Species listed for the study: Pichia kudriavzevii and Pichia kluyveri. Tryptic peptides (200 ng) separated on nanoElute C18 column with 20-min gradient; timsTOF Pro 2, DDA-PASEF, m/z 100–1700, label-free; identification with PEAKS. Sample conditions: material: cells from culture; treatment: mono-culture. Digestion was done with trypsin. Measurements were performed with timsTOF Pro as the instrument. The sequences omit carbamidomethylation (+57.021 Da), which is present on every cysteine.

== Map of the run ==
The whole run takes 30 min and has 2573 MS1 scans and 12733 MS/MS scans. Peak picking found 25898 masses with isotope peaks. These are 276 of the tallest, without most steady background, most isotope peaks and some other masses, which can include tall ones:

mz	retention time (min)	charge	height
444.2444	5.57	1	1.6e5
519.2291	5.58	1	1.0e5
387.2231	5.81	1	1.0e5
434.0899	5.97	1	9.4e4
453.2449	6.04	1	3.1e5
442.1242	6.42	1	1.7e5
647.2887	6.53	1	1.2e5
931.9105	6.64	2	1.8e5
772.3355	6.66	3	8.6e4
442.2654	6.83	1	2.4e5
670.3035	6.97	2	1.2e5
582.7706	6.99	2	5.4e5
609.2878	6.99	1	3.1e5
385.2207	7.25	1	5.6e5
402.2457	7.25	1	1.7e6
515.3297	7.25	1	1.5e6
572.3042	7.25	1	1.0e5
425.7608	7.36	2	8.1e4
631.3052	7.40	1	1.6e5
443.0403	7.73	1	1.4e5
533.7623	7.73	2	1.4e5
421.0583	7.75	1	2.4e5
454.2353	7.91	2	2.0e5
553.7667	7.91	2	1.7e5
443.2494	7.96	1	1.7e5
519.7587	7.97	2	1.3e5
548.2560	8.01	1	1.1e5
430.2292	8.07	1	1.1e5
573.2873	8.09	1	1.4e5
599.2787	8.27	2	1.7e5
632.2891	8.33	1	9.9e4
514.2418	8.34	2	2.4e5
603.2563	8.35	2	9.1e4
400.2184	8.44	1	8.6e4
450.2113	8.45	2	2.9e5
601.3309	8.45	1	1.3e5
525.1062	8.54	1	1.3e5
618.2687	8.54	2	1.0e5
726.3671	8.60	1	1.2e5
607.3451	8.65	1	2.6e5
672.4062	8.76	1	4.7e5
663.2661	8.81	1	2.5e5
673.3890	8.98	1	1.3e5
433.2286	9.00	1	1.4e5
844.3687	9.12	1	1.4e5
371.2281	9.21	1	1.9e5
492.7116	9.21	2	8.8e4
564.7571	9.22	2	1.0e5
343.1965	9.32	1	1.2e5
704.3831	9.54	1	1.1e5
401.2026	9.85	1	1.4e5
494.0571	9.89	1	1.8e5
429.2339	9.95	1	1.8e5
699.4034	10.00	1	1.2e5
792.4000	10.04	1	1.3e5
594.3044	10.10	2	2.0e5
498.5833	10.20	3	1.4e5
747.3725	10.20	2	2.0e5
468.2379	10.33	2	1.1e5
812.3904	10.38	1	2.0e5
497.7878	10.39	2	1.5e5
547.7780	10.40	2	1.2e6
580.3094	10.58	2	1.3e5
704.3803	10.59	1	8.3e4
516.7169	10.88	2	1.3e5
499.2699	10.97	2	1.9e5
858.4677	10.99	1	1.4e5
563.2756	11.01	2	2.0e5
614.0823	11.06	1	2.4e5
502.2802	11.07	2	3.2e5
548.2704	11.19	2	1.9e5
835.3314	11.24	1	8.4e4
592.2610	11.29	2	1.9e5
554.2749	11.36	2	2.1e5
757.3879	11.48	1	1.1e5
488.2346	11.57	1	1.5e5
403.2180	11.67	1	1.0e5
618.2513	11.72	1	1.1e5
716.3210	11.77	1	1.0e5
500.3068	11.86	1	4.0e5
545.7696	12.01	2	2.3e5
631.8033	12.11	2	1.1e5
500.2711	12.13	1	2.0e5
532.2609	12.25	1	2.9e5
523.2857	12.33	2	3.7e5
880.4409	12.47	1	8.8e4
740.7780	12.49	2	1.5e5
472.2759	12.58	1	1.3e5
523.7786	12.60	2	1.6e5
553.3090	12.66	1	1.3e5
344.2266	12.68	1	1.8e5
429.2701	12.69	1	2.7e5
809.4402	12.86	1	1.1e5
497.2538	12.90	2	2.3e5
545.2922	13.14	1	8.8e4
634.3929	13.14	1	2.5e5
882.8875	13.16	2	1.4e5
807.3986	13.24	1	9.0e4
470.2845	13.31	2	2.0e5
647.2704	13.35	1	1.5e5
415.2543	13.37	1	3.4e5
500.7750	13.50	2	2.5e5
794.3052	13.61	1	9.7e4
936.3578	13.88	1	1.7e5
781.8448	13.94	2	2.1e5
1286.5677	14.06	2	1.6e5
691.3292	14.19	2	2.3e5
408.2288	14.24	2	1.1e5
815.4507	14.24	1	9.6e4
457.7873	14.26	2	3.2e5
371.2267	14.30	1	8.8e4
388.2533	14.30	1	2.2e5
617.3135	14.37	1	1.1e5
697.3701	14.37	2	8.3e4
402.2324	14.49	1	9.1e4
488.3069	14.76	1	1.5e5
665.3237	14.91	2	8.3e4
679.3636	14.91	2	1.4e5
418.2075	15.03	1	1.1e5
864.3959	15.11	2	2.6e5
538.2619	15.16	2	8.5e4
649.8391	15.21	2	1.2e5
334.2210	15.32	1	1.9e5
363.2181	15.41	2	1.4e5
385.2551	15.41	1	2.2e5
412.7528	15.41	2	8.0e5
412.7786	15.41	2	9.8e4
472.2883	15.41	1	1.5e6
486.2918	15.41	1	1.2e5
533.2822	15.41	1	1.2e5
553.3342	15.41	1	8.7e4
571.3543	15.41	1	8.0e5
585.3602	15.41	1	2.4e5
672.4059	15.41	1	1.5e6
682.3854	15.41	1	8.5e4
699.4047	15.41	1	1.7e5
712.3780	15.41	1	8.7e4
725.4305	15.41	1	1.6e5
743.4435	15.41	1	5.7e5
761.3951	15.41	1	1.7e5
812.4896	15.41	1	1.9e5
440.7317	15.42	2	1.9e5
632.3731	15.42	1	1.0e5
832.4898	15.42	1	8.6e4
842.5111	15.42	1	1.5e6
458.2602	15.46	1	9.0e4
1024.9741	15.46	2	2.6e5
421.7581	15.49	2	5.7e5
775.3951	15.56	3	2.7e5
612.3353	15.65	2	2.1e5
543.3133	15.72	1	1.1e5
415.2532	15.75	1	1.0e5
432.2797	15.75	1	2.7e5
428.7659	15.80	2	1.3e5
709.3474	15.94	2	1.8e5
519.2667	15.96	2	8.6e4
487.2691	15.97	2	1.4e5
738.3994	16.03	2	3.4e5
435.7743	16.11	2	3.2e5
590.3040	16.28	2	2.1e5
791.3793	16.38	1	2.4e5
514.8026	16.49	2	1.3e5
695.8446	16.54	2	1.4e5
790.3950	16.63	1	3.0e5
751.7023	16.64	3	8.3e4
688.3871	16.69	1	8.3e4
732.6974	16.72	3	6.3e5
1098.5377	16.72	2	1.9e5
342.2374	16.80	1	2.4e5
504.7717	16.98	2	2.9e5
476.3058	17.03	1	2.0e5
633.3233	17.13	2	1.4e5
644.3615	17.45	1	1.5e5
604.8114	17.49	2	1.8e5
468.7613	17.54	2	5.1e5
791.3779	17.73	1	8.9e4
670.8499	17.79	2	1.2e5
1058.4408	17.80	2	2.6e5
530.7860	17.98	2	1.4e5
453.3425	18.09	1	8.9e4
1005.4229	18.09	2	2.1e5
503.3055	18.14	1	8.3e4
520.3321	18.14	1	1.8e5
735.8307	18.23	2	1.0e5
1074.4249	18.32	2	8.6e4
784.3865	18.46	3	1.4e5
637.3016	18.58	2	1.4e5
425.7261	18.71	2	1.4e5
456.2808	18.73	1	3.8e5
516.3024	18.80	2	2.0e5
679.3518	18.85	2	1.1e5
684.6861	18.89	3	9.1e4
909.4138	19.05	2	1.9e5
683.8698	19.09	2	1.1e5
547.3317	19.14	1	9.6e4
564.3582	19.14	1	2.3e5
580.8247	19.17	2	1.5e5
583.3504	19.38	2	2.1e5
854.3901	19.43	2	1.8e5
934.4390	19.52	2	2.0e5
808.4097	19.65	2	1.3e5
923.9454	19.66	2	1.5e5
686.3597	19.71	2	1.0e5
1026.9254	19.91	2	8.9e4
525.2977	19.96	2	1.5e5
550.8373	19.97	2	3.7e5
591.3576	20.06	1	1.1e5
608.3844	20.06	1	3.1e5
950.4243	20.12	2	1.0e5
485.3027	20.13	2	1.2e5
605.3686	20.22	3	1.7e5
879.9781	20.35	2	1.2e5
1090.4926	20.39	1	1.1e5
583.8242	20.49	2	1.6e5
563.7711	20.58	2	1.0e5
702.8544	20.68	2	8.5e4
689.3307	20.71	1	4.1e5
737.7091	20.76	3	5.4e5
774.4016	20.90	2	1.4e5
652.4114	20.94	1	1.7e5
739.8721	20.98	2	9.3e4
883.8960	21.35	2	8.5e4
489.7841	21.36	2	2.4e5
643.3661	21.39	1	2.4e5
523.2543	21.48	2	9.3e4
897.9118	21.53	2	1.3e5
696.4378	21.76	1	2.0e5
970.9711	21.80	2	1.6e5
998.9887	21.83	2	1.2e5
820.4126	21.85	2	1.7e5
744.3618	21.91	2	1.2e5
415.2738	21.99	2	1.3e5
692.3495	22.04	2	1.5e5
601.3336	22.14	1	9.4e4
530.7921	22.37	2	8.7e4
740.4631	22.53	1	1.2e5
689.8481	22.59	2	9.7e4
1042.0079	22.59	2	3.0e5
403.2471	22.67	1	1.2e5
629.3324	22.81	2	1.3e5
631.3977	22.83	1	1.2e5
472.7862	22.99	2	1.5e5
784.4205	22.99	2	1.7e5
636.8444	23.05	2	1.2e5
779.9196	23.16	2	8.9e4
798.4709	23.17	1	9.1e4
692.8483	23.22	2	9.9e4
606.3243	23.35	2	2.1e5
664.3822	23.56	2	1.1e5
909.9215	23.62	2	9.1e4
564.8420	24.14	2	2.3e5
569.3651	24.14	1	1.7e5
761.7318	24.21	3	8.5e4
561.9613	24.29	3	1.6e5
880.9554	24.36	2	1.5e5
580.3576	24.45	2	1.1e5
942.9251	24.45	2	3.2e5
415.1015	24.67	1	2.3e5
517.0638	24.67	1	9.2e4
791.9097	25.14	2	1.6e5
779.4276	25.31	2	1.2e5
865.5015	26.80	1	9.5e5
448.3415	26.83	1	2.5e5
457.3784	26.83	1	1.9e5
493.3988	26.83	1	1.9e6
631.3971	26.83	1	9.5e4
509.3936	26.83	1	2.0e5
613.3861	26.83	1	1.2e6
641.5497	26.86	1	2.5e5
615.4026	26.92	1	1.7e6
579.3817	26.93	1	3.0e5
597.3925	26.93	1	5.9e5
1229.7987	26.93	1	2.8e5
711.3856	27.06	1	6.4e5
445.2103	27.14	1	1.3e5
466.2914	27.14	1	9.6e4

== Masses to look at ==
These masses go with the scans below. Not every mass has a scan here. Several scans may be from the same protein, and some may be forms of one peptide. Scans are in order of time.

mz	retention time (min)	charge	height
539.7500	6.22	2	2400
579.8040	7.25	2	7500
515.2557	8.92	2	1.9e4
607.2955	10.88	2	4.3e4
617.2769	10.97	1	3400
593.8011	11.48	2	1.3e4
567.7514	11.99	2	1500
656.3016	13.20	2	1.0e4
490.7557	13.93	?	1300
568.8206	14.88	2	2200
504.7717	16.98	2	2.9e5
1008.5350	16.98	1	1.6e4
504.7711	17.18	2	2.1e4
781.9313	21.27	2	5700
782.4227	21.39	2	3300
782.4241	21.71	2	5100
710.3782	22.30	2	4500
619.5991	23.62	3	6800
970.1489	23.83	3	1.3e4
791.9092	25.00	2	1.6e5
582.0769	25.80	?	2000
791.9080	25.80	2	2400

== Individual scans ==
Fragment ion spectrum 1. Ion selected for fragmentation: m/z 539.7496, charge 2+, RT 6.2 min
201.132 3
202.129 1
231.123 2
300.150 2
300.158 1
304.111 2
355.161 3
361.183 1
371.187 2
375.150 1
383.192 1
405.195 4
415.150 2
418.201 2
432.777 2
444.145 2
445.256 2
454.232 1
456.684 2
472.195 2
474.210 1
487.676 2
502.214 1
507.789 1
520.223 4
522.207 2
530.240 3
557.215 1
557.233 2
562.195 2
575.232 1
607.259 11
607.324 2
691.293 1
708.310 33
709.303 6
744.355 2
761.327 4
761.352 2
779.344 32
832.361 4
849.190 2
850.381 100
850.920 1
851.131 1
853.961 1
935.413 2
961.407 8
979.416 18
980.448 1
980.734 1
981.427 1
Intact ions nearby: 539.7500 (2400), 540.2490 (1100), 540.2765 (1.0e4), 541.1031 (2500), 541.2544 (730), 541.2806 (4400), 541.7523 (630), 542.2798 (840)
What each peak is:
300.16	b3
371.19	b4
375.15	ATSD internal
405.20	y3
454.23	b5-H2O
502.21	y4-H2O
520.22	y4
607.26	y5
708.31	y6
761.33	y7-H2O
779.34	y7
832.36	y8-H2O
850.38	y8
961.41	y9-H2O
979.42	y9
Plausible peptides:
1. VEAATSDEEK [99%]
Protein: F1F0 ATP synthase subunit K (DAPK24_054790, A0AAV5RE53)

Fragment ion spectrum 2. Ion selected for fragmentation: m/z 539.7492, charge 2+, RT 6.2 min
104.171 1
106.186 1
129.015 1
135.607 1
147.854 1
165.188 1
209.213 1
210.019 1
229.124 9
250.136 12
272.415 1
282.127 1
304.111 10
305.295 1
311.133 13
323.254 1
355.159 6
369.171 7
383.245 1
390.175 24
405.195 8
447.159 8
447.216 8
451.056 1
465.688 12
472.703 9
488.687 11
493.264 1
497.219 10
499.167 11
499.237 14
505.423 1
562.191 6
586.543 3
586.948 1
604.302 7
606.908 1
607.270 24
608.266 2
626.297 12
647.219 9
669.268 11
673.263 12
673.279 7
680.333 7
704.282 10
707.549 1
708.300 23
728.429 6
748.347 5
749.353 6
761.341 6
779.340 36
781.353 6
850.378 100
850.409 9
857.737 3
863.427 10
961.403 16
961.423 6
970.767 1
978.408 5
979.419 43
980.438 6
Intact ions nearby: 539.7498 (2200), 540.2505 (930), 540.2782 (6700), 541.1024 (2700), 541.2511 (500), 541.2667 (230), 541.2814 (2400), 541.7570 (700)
Same precursor as scan 1 and at about the same time. Recurring here: scan 1's y3, y6, y7, y8 and y9.
What each peak is:
304.11	TSD internal
390.18	y7²⁺
405.20	y3
708.30	y6
761.34	y7-H2O
779.34	y7
850.38	y8
961.40	y9-H2O
979.42	y9
Plausible peptides:
1. VEAATSDEEK [95%]
Protein: F1F0 ATP synthase subunit K (DAPK24_054790, A0AAV5RE53)

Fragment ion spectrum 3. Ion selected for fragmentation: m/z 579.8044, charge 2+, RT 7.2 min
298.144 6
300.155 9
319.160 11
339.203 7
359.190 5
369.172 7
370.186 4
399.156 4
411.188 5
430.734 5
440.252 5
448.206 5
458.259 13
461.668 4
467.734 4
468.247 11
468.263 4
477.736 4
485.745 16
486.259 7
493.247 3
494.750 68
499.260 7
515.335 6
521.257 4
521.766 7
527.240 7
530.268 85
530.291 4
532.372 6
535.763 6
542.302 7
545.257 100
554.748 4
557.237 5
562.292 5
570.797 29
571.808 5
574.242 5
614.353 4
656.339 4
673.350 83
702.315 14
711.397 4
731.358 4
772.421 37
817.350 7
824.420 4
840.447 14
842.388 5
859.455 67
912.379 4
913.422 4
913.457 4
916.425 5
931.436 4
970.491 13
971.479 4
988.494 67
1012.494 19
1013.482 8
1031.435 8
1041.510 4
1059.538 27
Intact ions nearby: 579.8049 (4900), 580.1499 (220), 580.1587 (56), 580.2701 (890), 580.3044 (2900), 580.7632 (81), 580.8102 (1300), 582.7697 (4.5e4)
What each peak is:
300.16	b3
319.16	y3
369.17	b4-H2O
448.21	y4
458.26	a5
468.25	b5-H2O
485.75	y9-H2O²⁺
486.26	b5
494.75	y9²⁺
521.26	y10-H2O²⁺
527.24	y5-H2O
530.27	y10²⁺
545.26	y5
570.80	prec-H2O²⁺
614.35	b6
673.35	y6
711.40	b7
772.42	y7
840.45	b8
859.46	y8
970.49	y9-H2O
971.48	y9-NH3
988.49	y9
1012.49	b10
1041.51	y10-H2O
1059.54	y10
Plausible peptides:
1. VAESVKPEGDK [99%]
Protein: Uncharacterized protein (DAPK24_017530, A0AAV5R2K4)

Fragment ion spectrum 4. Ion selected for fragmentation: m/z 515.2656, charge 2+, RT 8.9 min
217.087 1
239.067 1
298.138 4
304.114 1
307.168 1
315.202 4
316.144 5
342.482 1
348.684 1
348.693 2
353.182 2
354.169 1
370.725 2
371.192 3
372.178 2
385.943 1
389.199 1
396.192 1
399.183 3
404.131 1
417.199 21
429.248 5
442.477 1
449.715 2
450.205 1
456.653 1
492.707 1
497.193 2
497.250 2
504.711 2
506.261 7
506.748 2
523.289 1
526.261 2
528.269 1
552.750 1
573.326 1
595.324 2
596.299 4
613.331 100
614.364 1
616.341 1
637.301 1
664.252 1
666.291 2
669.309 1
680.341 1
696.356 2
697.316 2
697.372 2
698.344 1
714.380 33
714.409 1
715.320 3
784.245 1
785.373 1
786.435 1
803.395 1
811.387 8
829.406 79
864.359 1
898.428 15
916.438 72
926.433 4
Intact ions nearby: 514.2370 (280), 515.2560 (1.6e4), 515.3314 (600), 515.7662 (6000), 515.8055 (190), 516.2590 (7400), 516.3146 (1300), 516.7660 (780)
What each peak is:
298.14	b3-H2O
304.11	SDT internal
307.17	y6²⁺
315.20	y3
348.68	y7-H2O²⁺
399.18	b4-H2O
417.20	b4
429.25	y4
449.72	y9-H2O²⁺
450.21	y9-NH3²⁺
506.26	prec-H2O²⁺
506.75	prec-NH3²⁺
595.32	y6-H2O
596.30	y6-NH3
613.33	y6
697.32	b7-H2O
714.38	y7
715.32	b7
811.39	y8-H2O
829.41	y8
898.43	y9-H2O
916.44	y9
Plausible peptides:
1. LSDTPSNPAK [99%]
Protein: Uncharacterized protein (DAPK24_017530, A0AAV5R2K4)

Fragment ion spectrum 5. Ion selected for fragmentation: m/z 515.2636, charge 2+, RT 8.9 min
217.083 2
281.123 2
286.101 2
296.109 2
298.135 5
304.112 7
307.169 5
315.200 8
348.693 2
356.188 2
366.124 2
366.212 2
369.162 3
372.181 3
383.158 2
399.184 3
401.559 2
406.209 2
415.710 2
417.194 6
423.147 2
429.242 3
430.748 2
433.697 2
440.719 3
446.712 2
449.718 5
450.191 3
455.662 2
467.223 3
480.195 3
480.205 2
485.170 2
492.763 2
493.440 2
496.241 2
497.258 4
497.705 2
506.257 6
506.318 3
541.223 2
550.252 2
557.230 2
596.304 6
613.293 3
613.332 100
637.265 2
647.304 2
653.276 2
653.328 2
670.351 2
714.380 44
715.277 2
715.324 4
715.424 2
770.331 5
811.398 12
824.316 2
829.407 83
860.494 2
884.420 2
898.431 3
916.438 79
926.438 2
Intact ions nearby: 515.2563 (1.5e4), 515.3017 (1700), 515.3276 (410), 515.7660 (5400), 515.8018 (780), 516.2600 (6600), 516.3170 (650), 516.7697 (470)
The same precursor as scan 4 and at about the same time. The peaks in common include scan 4's b7, y3, y4, y6, y6²⁺, y7, y8 and y9.
What each peak is:
217.08	DT internal
286.10	SDT-H2O internal
298.14	b3-H2O
304.11	SDT internal
307.17	y6²⁺
315.20	y3
348.69	y7-H2O²⁺
399.18	b4-H2O
406.21	y8-H2O²⁺
417.19	b4
429.24	y4
449.72	y9-H2O²⁺
467.22	PSNPA internal
496.24	b5-H2O
506.26	prec-H2O²⁺
596.30	y6-NH3
613.33	y6
714.38	y7
715.32	b7
811.40	y8-H2O
829.41	y8
898.43	y9-H2O
916.44	y9
Plausible peptides:
1. LSDTPSNPAK [99%]
Protein: Uncharacterized protein (DAPK24_017530, A0AAV5R2K4)

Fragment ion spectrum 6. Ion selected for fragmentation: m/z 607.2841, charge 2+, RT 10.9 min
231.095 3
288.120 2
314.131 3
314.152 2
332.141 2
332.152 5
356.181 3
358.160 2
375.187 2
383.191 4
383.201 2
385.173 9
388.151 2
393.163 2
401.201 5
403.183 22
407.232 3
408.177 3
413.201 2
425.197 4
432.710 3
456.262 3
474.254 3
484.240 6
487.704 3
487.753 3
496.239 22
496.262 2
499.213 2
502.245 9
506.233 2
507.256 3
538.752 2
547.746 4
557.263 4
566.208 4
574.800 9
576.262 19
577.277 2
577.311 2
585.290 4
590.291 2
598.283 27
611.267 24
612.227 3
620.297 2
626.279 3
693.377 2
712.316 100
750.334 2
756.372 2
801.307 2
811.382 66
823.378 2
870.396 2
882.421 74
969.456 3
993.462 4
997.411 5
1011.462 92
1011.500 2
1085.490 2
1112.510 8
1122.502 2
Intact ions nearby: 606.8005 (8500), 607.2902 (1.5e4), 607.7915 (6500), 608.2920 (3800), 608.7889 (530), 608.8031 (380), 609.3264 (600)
What each peak is:
288.12	TDA internal
314.13	b3-H2O
332.14	b3
375.19	a4
385.17	b4-H2O
401.20	TEAV internal
403.18	b4
408.18	y3-NH3
425.20	y3
432.71	y8-H2O²⁺
474.25	a5
484.24	b5-H2O
496.24	y4
502.25	b5
506.23	y9²⁺
547.75	y10-H2O²⁺
585.29	b6-H2O
598.28	prec-H2O²⁺
611.27	y5
712.32	y6
811.38	y7
882.42	y8
993.46	y9-H2O
1011.46	y9
1112.51	y10
Plausible peptides:
1. TTEAVTDAYDK [99%]
Protein: Uncharacterized protein (DAPK24_017530, A0AAV5R2K4)

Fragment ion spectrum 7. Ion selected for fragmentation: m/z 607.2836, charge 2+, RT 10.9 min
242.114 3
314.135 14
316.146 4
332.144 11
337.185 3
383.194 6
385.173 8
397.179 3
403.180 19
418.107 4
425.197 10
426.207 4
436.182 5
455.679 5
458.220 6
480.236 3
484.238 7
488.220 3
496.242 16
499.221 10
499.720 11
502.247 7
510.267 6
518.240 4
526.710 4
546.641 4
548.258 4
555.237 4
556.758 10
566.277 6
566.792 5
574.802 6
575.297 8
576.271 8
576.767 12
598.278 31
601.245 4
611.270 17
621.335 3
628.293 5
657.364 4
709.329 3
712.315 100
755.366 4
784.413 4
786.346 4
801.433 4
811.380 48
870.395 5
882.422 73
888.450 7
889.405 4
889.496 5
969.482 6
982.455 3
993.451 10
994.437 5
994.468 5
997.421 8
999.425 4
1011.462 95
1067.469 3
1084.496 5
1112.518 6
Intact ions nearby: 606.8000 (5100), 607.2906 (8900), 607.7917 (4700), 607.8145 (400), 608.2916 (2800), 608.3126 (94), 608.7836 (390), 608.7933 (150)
The same precursor as scan 6 and at about the same time. Shared peaks include scan 6's y3, y4, y5, y6, y7, y8, y9 and y10.
What each peak is:
314.14	b3-H2O
332.14	b3
385.17	b4-H2O
403.18	b4
425.20	y3
484.24	b5-H2O
496.24	y4
502.25	b5
556.76	y10²⁺
598.28	prec-H2O²⁺
611.27	y5
712.32	y6
811.38	y7
882.42	y8
993.45	y9-H2O
994.44	y9-NH3
1011.46	y9
1067.47	b10
1112.52	y10
Plausible peptides:
1. TTEAVTDAYDK [99%]
Protein: Uncharacterized protein (DAPK24_017530, A0AAV5R2K4)

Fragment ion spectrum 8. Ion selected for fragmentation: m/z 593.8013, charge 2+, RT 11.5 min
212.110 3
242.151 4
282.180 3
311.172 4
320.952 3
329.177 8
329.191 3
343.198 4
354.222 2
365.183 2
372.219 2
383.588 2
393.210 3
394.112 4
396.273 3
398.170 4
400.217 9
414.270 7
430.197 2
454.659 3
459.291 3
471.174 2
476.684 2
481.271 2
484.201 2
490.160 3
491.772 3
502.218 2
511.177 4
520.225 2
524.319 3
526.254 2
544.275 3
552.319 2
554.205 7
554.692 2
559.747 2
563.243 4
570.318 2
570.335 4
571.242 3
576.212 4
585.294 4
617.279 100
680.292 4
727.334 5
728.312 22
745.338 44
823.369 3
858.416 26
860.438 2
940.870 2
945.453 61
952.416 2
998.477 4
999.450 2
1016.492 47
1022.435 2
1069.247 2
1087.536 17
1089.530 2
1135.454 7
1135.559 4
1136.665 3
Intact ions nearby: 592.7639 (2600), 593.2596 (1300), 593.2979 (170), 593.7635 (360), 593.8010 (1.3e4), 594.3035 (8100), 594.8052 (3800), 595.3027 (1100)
What each peak is:
242.15	b3
311.17	b4-H2O
329.18	b4
343.20	AASL internal
400.22	ASLQ internal
471.17	PEED internal
502.22	y4-H2O
520.23	y4
544.28	y10²⁺
552.32	b6-H2O
570.32	b6
585.29	prec-NH3²⁺
617.28	y5
727.33	y6-H2O
728.31	y6-NH3
745.34	y6
858.42	y7
945.45	y8
998.48	y9-H2O
999.45	y9-NH3
1016.49	y9
1087.54	y10
Plausible peptides:
1. VAASLQPEEDK [99%]
Protein: Uncharacterized protein (DAPK24_017530, A0AAV5R2K4)

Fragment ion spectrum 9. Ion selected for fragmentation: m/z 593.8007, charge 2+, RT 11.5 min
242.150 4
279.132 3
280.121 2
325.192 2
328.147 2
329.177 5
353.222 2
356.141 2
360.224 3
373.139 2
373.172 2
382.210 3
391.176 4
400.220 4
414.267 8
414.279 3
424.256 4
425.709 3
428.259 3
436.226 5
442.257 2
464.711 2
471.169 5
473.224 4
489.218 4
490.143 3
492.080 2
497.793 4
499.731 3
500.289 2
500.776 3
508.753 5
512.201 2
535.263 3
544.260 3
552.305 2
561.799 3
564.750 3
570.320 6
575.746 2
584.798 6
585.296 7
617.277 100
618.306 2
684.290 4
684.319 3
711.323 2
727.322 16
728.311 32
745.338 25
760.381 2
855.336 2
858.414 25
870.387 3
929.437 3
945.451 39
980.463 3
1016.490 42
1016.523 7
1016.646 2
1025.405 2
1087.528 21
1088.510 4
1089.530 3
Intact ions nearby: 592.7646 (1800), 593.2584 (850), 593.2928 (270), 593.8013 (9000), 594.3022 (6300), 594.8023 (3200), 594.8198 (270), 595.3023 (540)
Same precursor as scan 8 and at about the same time. Shared peaks include scan 8's b4, b6, y5, y6, y7, y8, y9 and y10.
What each peak is:
242.15	b3
329.18	b4
373.17	y6²⁺
391.18	y3
400.22	ASLQ internal
414.27	a5
424.26	b5-H2O
442.26	b5
464.71	y8-NH3²⁺
471.17	PEED internal
473.22	y8²⁺
508.75	y9²⁺
535.26	y10-H2O²⁺
544.26	y10²⁺
552.31	b6-H2O
570.32	b6
584.80	prec-H2O²⁺
585.30	prec-NH3²⁺
617.28	y5
727.32	y6-H2O
728.31	y6-NH3
745.34	y6
858.41	y7
945.45	y8
1016.49	y9
1087.53	y10
Plausible peptides:
1. VAASLQPEEDK [99%]
Protein: Uncharacterized protein (DAPK24_017530, A0AAV5R2K4)

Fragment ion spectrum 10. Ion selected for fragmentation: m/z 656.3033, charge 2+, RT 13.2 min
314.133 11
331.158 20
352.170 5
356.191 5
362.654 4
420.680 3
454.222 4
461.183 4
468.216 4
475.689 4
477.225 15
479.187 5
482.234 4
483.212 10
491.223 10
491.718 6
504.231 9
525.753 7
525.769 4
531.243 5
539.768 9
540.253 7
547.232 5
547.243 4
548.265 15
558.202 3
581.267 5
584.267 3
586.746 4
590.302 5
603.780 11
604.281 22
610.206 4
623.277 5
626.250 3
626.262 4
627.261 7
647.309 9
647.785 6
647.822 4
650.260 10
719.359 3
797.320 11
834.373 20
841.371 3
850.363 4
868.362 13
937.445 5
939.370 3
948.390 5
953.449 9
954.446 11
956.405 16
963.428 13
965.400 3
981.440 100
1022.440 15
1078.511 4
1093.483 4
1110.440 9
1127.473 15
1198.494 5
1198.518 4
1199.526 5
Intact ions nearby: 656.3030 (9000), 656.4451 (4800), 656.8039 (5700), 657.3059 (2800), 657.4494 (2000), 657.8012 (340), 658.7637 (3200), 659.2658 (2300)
What each peak is: nothing assigned
Plausible peptides: none found

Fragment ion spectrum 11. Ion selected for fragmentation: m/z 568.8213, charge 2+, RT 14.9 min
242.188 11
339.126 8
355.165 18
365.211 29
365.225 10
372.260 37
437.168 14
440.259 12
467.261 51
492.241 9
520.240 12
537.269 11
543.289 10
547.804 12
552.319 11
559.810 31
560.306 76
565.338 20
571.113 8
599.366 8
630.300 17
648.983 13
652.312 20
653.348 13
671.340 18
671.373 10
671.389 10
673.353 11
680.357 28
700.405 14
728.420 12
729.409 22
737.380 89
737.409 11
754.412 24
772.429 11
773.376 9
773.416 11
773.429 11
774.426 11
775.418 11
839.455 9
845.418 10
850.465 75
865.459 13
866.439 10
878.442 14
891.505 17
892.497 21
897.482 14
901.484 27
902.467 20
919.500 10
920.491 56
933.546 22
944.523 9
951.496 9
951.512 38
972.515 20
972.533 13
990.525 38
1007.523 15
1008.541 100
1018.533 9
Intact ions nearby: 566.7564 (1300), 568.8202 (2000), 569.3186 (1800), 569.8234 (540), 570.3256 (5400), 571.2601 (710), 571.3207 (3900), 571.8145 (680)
What each peak is:
365.23	y3
440.26	b5-NH3
467.26	y9-H2O²⁺
559.81	prec-H2O²⁺
560.31	prec-NH3²⁺
565.34	y5
671.37	b7
680.36	y6
737.38	y7
754.41	b8-H2O
772.43	b8
850.47	y8
901.48	b9-H2O
902.47	b9-NH3
919.50	b9
951.51	y9
972.52	b10-H2O
990.53	b10
1008.54	y10
Plausible peptides:
1. KGTIGDVTFAK [99%]
Protein: Purine nucleoside permease (DAPK24_012540, A0AAV5QZN4)

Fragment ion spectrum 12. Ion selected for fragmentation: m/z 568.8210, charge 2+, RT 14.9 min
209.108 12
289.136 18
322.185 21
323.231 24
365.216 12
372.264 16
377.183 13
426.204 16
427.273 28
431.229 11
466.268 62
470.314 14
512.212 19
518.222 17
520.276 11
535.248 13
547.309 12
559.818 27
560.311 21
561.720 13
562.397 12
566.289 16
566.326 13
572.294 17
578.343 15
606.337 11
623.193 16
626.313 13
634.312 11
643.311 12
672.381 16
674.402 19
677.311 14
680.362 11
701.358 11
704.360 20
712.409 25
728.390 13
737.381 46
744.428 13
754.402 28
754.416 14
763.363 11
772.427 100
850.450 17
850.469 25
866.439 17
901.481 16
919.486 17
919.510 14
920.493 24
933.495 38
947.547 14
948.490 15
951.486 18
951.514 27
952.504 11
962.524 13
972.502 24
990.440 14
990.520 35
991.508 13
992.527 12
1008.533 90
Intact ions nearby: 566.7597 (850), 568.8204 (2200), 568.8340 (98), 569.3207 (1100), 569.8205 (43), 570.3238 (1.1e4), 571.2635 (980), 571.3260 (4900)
Same precursor as scan 11 and at about the same time. The peaks in common include scan 11's b9, b10, y3, y6, y7, y8, y9 and y10.
What each peak is:
365.22	y3
466.27	y4
559.82	prec-H2O²⁺
560.31	prec-NH3²⁺
572.29	b6
680.36	y6
737.38	y7
744.43	a8
754.42	b8-H2O
772.43	b8
850.47	y8
901.48	b9-H2O
919.49	b9
933.50	y9-H2O
951.51	y9
962.52	a10
972.50	b10-H2O
990.52	b10
991.51	y10-NH3
1008.53	y10
Plausible peptides:
1. KGTIGDVTFAK [99%]
Protein: Purine nucleoside permease (DAPK24_012540, A0AAV5QZN4)

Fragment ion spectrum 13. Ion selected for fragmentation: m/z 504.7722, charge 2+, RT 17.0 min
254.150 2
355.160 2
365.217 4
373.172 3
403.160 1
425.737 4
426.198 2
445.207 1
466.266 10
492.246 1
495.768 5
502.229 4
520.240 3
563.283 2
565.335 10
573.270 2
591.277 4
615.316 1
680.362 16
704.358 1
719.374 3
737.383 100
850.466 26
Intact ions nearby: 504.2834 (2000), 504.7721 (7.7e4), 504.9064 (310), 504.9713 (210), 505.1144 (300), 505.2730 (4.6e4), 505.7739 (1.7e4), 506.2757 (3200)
Against scan 12, the neutral mass is about 128.10 Da lighter. The peaks in common include scan 12's y3, y4, y6, y7 and y8.
What each peak is:
254.15	b3-H2O
365.22	y3
373.17	GDVT internal
425.74	y8²⁺
426.20	b5-H2O
466.27	y4
495.77	prec-H2O²⁺
565.34	y5
680.36	y6
719.37	y7-H2O
737.38	y7
850.47	y8
Plausible peptides:
1. GTIGDVTFAK [99%]
Protein: Purine nucleoside permease (DAPK24_012540, A0AAV5QZN4)

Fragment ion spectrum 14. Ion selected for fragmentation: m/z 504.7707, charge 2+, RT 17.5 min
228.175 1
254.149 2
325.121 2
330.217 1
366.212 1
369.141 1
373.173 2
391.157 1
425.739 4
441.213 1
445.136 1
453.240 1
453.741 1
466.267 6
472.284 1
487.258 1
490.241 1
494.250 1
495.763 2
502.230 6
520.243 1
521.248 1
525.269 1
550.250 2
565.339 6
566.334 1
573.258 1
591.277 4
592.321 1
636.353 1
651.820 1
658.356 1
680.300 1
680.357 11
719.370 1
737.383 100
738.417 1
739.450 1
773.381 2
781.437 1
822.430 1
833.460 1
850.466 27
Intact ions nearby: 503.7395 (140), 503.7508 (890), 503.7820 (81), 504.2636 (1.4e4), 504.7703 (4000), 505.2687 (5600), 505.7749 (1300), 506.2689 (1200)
Same precursor as scan 13 and at about the same time. Recurring here: scan 13's y4, y5, y6, y7, y8 and y8²⁺.
What each peak is:
254.15	b3-H2O
373.17	GDVT internal
425.74	y8²⁺
466.27	y4
495.76	prec-H2O²⁺
525.27	b6-H2O
565.34	y5
680.36	y6
719.37	y7-H2O
737.38	y7
773.38	b8-H2O
850.47	y8
Plausible peptides:
1. GTIGDVTFAK [99%]
Protein: Purine nucleoside permease (DAPK24_012540, A0AAV5QZN4)

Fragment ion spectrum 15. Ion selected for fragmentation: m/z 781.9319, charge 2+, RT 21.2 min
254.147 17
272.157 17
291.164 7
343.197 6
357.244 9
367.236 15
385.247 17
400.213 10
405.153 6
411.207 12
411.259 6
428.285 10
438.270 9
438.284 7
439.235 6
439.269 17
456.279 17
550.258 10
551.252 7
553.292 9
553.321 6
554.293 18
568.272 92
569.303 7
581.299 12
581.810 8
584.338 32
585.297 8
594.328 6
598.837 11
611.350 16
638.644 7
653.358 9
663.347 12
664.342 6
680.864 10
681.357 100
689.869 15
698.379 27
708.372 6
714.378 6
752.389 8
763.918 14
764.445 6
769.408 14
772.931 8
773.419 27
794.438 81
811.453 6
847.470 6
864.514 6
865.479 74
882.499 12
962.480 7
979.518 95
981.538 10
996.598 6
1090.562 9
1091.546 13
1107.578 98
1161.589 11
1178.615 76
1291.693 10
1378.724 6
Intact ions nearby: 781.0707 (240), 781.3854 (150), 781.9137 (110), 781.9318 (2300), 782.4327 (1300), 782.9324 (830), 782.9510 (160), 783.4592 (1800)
What each peak is:
254.15	b3-H2O
272.16	b3
291.16	y3
367.24	b4-H2O
385.25	b4
428.29	a5
438.27	b5-H2O
456.28	b5
550.26	y5-H2O
551.25	y5-NH3
554.29	y10²⁺
568.27	y5
581.30	y11-NH3²⁺
584.34	b6
663.35	y6-H2O
680.86	y13-H2O²⁺
681.36	y6
689.87	y13²⁺
698.38	b7
752.39	b8-NH3
769.41	b8
772.93	prec-H2O²⁺
773.42	prec-NH3²⁺
794.44	y7
847.47	y8-H2O
865.48	y8
882.50	b9
962.48	y9-NH3
979.52	y9
1090.56	y10-NH3
1107.58	y10
1161.59	y11-NH3
1178.62	y11
1291.69	y12
1378.72	y13
Plausible peptides:
1. ALSLAQNALLYNGSK [99%]
Protein: Purine nucleoside permease (DAPK24_012540, A0AAV5QZN4)

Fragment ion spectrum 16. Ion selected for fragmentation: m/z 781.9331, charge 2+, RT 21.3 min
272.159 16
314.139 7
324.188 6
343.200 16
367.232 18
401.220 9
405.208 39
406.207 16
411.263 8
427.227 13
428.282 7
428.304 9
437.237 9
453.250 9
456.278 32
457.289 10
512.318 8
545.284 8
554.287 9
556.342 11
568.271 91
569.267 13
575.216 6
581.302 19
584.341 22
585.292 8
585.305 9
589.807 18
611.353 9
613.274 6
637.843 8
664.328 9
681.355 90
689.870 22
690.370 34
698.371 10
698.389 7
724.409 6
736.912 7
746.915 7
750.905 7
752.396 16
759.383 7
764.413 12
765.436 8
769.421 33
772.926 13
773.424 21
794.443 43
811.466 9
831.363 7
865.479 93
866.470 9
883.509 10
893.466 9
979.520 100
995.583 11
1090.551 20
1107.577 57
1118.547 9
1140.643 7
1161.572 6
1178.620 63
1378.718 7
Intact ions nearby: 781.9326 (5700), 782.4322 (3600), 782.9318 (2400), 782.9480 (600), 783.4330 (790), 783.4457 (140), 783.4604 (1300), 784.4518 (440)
The same precursor as scan 15 and at about the same time. The peaks in common include that scan's y7, y8, y9, y10, y10²⁺, y11, y13 and y13²⁺.
What each peak is:
272.16	b3
367.23	b4-H2O
405.21	y4
427.23	LAQN internal
456.28	b5
545.28	y10-H2O²⁺
554.29	y10²⁺
556.34	a6
568.27	y5
581.30	y11-NH3²⁺
584.34	b6
589.81	y11²⁺
637.84	y12-NH3²⁺
664.33	y6-NH3
681.36	y6
689.87	y13²⁺
690.37	y13²⁺ isotope
698.39	b7
752.40	b8-NH3
769.42	b8
772.93	prec-H2O²⁺
773.42	prec-NH3²⁺
794.44	y7
865.48	y8
979.52	y9
995.58	b10
1090.55	y10-NH3
1107.58	y10
1140.64	b11-H2O
1161.57	y11-NH3
1178.62	y11
1378.72	y13
Plausible peptides:
1. ALSLAQNALLYNGSK [99%]
Protein: Purine nucleoside permease (DAPK24_012540, A0AAV5QZN4)

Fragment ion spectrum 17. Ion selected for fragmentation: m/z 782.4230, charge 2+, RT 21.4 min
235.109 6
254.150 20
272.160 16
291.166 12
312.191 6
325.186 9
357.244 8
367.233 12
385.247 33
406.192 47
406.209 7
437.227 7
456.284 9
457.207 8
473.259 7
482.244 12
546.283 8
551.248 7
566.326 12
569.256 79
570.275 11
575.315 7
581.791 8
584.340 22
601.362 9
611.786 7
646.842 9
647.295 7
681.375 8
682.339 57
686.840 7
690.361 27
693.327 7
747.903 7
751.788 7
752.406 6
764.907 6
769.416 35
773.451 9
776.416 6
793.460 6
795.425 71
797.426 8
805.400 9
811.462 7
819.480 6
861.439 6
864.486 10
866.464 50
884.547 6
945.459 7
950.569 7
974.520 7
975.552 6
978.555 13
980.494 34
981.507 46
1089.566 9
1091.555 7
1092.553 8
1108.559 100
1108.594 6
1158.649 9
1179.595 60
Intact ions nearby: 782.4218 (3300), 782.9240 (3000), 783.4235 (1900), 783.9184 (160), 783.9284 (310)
Relative to scan 16, this peptide measures about 0.98 Da heavier. The peaks in common include that scan's b3, b5, b6 and b8. Shifted by that mass: that scan's y4 to 406.19, y5 to 569.26, y6 to 682.34, y7 to 795.43, y8 to 866.46.
What each peak is:
254.15	b3-H2O
272.16	b3
291.17	y3
367.23	b4-H2O
385.25	b4
406.19	y4
456.28	b5
482.24	y9-NH3²⁺
551.25	y5-H2O
566.33	b6-H2O
569.26	y5
581.79	y11-NH3²⁺
584.34	b6
646.84	y12²⁺
682.34	y6
690.36	y13²⁺
769.42	b8
795.43	y7
864.49	b9-H2O
866.46	y8
978.56	b10-NH3
980.49	y9
1108.56	y10
1158.65	b11
1179.60	y11
Plausible peptides:
1. ALSLAQNALLYN(deam)GSK [98%]
Protein: Purine nucleoside permease (DAPK24_012540, A0AAV5QZN4)

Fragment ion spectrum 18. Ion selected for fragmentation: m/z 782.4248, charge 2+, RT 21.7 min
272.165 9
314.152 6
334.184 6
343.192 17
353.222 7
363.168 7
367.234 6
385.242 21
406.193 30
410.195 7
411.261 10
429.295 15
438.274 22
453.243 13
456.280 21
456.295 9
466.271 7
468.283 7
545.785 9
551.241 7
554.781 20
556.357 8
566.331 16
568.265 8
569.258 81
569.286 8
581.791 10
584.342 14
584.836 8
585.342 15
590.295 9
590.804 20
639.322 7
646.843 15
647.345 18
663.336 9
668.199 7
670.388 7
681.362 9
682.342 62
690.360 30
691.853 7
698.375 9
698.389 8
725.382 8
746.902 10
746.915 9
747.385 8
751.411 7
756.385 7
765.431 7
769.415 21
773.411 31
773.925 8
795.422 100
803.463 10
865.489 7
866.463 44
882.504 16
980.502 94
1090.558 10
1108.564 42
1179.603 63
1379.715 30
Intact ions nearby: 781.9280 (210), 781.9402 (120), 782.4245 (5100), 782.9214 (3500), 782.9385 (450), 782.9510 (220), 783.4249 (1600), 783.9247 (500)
The same precursor as scan 17 and at about the same time. The peaks in common include that scan's y6, y7, y8, y9, y10, y11, y12²⁺ and y13²⁺.
What each peak is:
272.17	b3
367.23	b4-H2O
385.24	b4
406.19	y4
438.27	b5-H2O
456.28	b5
545.79	y10-H2O²⁺
551.24	y5-H2O
554.78	y10²⁺
566.33	b6-H2O
569.26	y5
581.79	y11-NH3²⁺
584.34	b6
590.30	y11²⁺
646.84	y12²⁺
647.35	y12²⁺ isotope
670.39	a7
681.36	b7-NH3
682.34	y6
690.36	y13²⁺
698.39	b7
746.90	y14²⁺
751.41	b8-H2O
769.42	b8
773.41	prec-H2O²⁺
795.42	y7
865.49	b9-NH3
866.46	y8
882.50	b9
980.50	y9
1090.56	y10-H2O
1108.56	y10
1179.60	y11
1379.72	y13
Plausible peptides:
1. ALSLAQNALLYN(deam)GSK [95%]
Protein: Purine nucleoside permease (DAPK24_012540, A0AAV5QZN4)

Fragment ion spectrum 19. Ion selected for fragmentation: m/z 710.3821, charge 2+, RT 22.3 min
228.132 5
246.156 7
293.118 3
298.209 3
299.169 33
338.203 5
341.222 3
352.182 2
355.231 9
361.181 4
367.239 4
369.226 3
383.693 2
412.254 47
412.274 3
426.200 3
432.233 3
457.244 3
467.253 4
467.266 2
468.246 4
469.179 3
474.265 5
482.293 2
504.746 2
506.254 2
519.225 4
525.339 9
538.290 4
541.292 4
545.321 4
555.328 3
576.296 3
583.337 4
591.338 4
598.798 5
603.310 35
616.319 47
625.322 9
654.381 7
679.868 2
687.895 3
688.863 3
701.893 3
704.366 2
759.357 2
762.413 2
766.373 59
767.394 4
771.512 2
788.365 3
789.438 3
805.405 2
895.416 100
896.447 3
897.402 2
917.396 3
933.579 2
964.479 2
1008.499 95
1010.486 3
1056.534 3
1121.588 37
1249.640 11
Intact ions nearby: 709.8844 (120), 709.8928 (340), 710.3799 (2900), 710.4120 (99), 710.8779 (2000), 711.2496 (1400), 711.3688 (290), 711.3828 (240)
What each peak is:
228.13	VQ internal
246.16	y2
299.17	b3
355.23	QIL internal
361.18	y3
383.69	y6²⁺
412.25	b4
457.24	y4-NH3
474.27	y4
504.75	y8²⁺
525.34	b5
603.31	y5
616.32	y10-H2O²⁺
625.32	y10²⁺
654.38	b6
766.37	y6
895.42	y7
1008.50	y8
1121.59	y9
1249.64	y10
Plausible peptides:
1. AVQILEYELDAR [99%]
Protein: Purine nucleoside permease (DAPK24_012540, A0AAV5QZN4)

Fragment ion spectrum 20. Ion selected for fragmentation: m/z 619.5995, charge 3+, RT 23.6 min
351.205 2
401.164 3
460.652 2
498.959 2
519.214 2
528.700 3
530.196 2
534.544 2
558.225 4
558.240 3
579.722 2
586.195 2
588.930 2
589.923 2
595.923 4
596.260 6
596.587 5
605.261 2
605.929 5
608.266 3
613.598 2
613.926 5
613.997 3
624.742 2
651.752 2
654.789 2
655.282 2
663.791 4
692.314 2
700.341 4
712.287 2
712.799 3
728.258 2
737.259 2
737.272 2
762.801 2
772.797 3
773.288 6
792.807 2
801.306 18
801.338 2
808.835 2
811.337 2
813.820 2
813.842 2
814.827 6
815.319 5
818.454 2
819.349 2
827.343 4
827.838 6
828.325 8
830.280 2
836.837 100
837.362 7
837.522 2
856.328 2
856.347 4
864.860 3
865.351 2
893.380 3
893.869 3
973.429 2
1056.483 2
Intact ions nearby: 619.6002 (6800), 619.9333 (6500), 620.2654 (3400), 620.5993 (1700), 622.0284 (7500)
What each peak is: nothing assigned
Plausible peptides: no confident match

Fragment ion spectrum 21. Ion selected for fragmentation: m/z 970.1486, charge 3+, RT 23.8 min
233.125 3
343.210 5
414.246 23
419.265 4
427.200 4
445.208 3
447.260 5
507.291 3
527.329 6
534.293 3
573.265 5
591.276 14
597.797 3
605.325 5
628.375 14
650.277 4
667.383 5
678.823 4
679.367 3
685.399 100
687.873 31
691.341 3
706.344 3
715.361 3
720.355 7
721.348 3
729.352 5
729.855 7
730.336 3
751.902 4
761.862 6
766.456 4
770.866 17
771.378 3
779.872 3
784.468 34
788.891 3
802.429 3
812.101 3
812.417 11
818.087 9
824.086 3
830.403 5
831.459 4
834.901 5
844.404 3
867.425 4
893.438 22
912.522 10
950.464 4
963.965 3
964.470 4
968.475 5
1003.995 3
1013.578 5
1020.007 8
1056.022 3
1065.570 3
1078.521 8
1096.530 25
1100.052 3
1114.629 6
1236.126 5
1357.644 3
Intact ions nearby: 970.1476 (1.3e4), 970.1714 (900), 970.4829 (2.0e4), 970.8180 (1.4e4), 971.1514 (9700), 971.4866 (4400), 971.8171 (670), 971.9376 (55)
What each peak is: nothing assigned
Plausible peptides: not identified

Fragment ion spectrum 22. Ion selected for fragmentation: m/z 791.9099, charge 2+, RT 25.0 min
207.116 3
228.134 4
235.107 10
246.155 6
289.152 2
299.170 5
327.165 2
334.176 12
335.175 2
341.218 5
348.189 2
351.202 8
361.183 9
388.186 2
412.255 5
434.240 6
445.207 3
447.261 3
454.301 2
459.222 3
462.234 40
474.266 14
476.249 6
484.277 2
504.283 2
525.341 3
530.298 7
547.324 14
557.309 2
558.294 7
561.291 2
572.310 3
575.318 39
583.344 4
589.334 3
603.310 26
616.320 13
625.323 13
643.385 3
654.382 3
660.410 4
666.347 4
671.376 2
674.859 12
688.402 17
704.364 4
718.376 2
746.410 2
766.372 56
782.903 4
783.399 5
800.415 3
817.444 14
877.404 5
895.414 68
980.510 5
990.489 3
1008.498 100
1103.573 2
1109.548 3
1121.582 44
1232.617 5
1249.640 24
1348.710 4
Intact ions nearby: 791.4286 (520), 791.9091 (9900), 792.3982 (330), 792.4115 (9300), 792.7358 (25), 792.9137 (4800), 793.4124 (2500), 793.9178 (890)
Relative to scan 19, the neutral mass is about 163.06 Da heavier. Recurring here: scan 19's y4, y5, y6, y7, y8, y9, y10 and y10²⁺. Shifted by that mass: scan 19's b3 to 462.23 (b4 here), b4 to 575.32 (b5 here), b5 to 688.40 (b6 here), b6 to 817.44 (b7 here).
What each peak is:
228.13	VQ internal
235.11	b2
246.16	y2
299.17	AVQ internal
334.18	b3
341.22	VQI internal
361.18	y3
412.26	AVQI internal
434.24	a4
445.21	b4-NH3
454.30	VQIL internal
462.23	b4
474.27	y4
484.28	QILE internal
547.32	a5
557.31	b5-H2O
558.29	b5-NH3
561.29	y9²⁺
575.32	b5
603.31	y5
616.32	y10-H2O²⁺
625.32	y10²⁺
660.41	a6
666.35	y11-NH3²⁺
671.38	b6-NH3
674.86	y11²⁺
688.40	b6
766.37	y6
782.90	prec-H2O²⁺
783.40	prec-NH3²⁺
800.42	b7-NH3
817.44	b7
877.40	y7-H2O
895.41	y7
980.51	b8
990.49	y8-H2O
1008.50	y8
1103.57	y9-H2O
1109.55	b9
1121.58	y9
1232.62	y10-NH3
1249.64	y10
1348.71	y11
Plausible peptides:
1. YAVQILEYELDAR [99%]
Protein: Purine nucleoside permease (DAPK24_012540, A0AAV5QZN4)

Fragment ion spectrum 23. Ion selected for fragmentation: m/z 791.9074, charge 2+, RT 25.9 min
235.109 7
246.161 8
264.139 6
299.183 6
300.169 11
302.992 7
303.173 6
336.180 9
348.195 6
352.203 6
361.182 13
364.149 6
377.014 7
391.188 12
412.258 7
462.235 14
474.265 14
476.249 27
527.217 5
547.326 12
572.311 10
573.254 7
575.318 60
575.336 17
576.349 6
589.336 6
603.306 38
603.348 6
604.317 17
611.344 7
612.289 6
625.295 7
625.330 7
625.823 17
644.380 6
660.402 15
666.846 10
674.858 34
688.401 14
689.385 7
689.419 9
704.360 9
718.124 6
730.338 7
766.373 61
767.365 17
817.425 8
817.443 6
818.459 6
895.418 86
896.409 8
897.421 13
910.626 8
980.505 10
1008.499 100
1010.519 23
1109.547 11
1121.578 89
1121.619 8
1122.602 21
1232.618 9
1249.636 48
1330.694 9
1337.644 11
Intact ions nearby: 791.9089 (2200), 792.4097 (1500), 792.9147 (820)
Same precursor as scan 22. The peaks in common include scan 22's y5, y6, y7, y8, y9, y10, y10²⁺ and y11²⁺.
What each peak is:
235.11	b2
361.18	y3
462.24	b4
474.27	y4
547.33	a5
575.32	b5
603.31	y5
625.33	y10²⁺
660.40	a6
674.86	y11²⁺
688.40	b6
766.37	y6
817.44	b7
895.42	y7
980.51	b8
1008.50	y8
1109.55	b9
1121.58	y9
1232.62	y10-NH3
1249.64	y10
1330.69	y11-H2O
1337.64	b11
Plausible peptides:
1. YAVQILEYELDAR [99%]
Protein: Purine nucleoside permease (DAPK24_012540, A0AAV5QZN4)

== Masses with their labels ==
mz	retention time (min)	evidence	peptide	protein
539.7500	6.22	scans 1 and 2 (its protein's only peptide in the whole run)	VEAATSDEEK	F1F0 ATP synthase subunit K (A0AAV5RE53) (rests on one peptide)
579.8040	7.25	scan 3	VAESVKPEGDK	Uncharacterized protein (A0AAV5R2K4)
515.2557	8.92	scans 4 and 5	LSDTPSNPAK	Uncharacterized protein (A0AAV5R2K4)
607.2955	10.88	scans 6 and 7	TTEAVTDAYDK	Uncharacterized protein (A0AAV5R2K4)
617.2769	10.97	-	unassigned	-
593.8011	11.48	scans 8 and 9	VAASLQPEEDK	Uncharacterized protein (A0AAV5R2K4)
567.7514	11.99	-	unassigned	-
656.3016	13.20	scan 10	unassigned	-
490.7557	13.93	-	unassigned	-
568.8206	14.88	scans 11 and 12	KGTIGDVTFAK	Purine nucleoside permease (A0AAV5QZN4)
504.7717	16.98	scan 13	GTIGDVTFAK	Purine nucleoside permease (A0AAV5QZN4)
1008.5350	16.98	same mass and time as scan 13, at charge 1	GTIGDVTFAK	Purine nucleoside permease (A0AAV5QZN4)
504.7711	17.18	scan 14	GTIGDVTFAK	Purine nucleoside permease (A0AAV5QZN4)
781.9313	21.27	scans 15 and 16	ALSLAQNALLYNGSK	Purine nucleoside permease (A0AAV5QZN4)
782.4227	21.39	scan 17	ALSLAQNALLYN(deam)GSK	Purine nucleoside permease (A0AAV5QZN4)
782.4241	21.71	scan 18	ALSLAQNALLYN(deam)GSK	Purine nucleoside permease (A0AAV5QZN4)
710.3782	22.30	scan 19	AVQILEYELDAR	Purine nucleoside permease (A0AAV5QZN4)
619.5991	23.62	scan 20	unassigned	-
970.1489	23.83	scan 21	unassigned	-
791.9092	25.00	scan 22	YAVQILEYELDAR	Purine nucleoside permease (A0AAV5QZN4)
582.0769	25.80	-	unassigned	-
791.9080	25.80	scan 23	YAVQILEYELDAR	Purine nucleoside permease (A0AAV5QZN4)

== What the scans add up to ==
- Scans 3, 4, 5, 6, 7, 8 and 9: 4 peptides of Uncharacterized protein (DAPK24_017530, A0AAV5R2K4). These scans cover residues 13-23, 29-50 and 60-69 of its 71 residues.
- Scans 11, 12, 13, 14, 15, 16, 17, 18, 19, 22 and 23: 5 peptides of Purine nucleoside permease (DAPK24_012540, A0AAV5QZN4). These scans cover residues 165-188 and 229-243 of its 418 residues.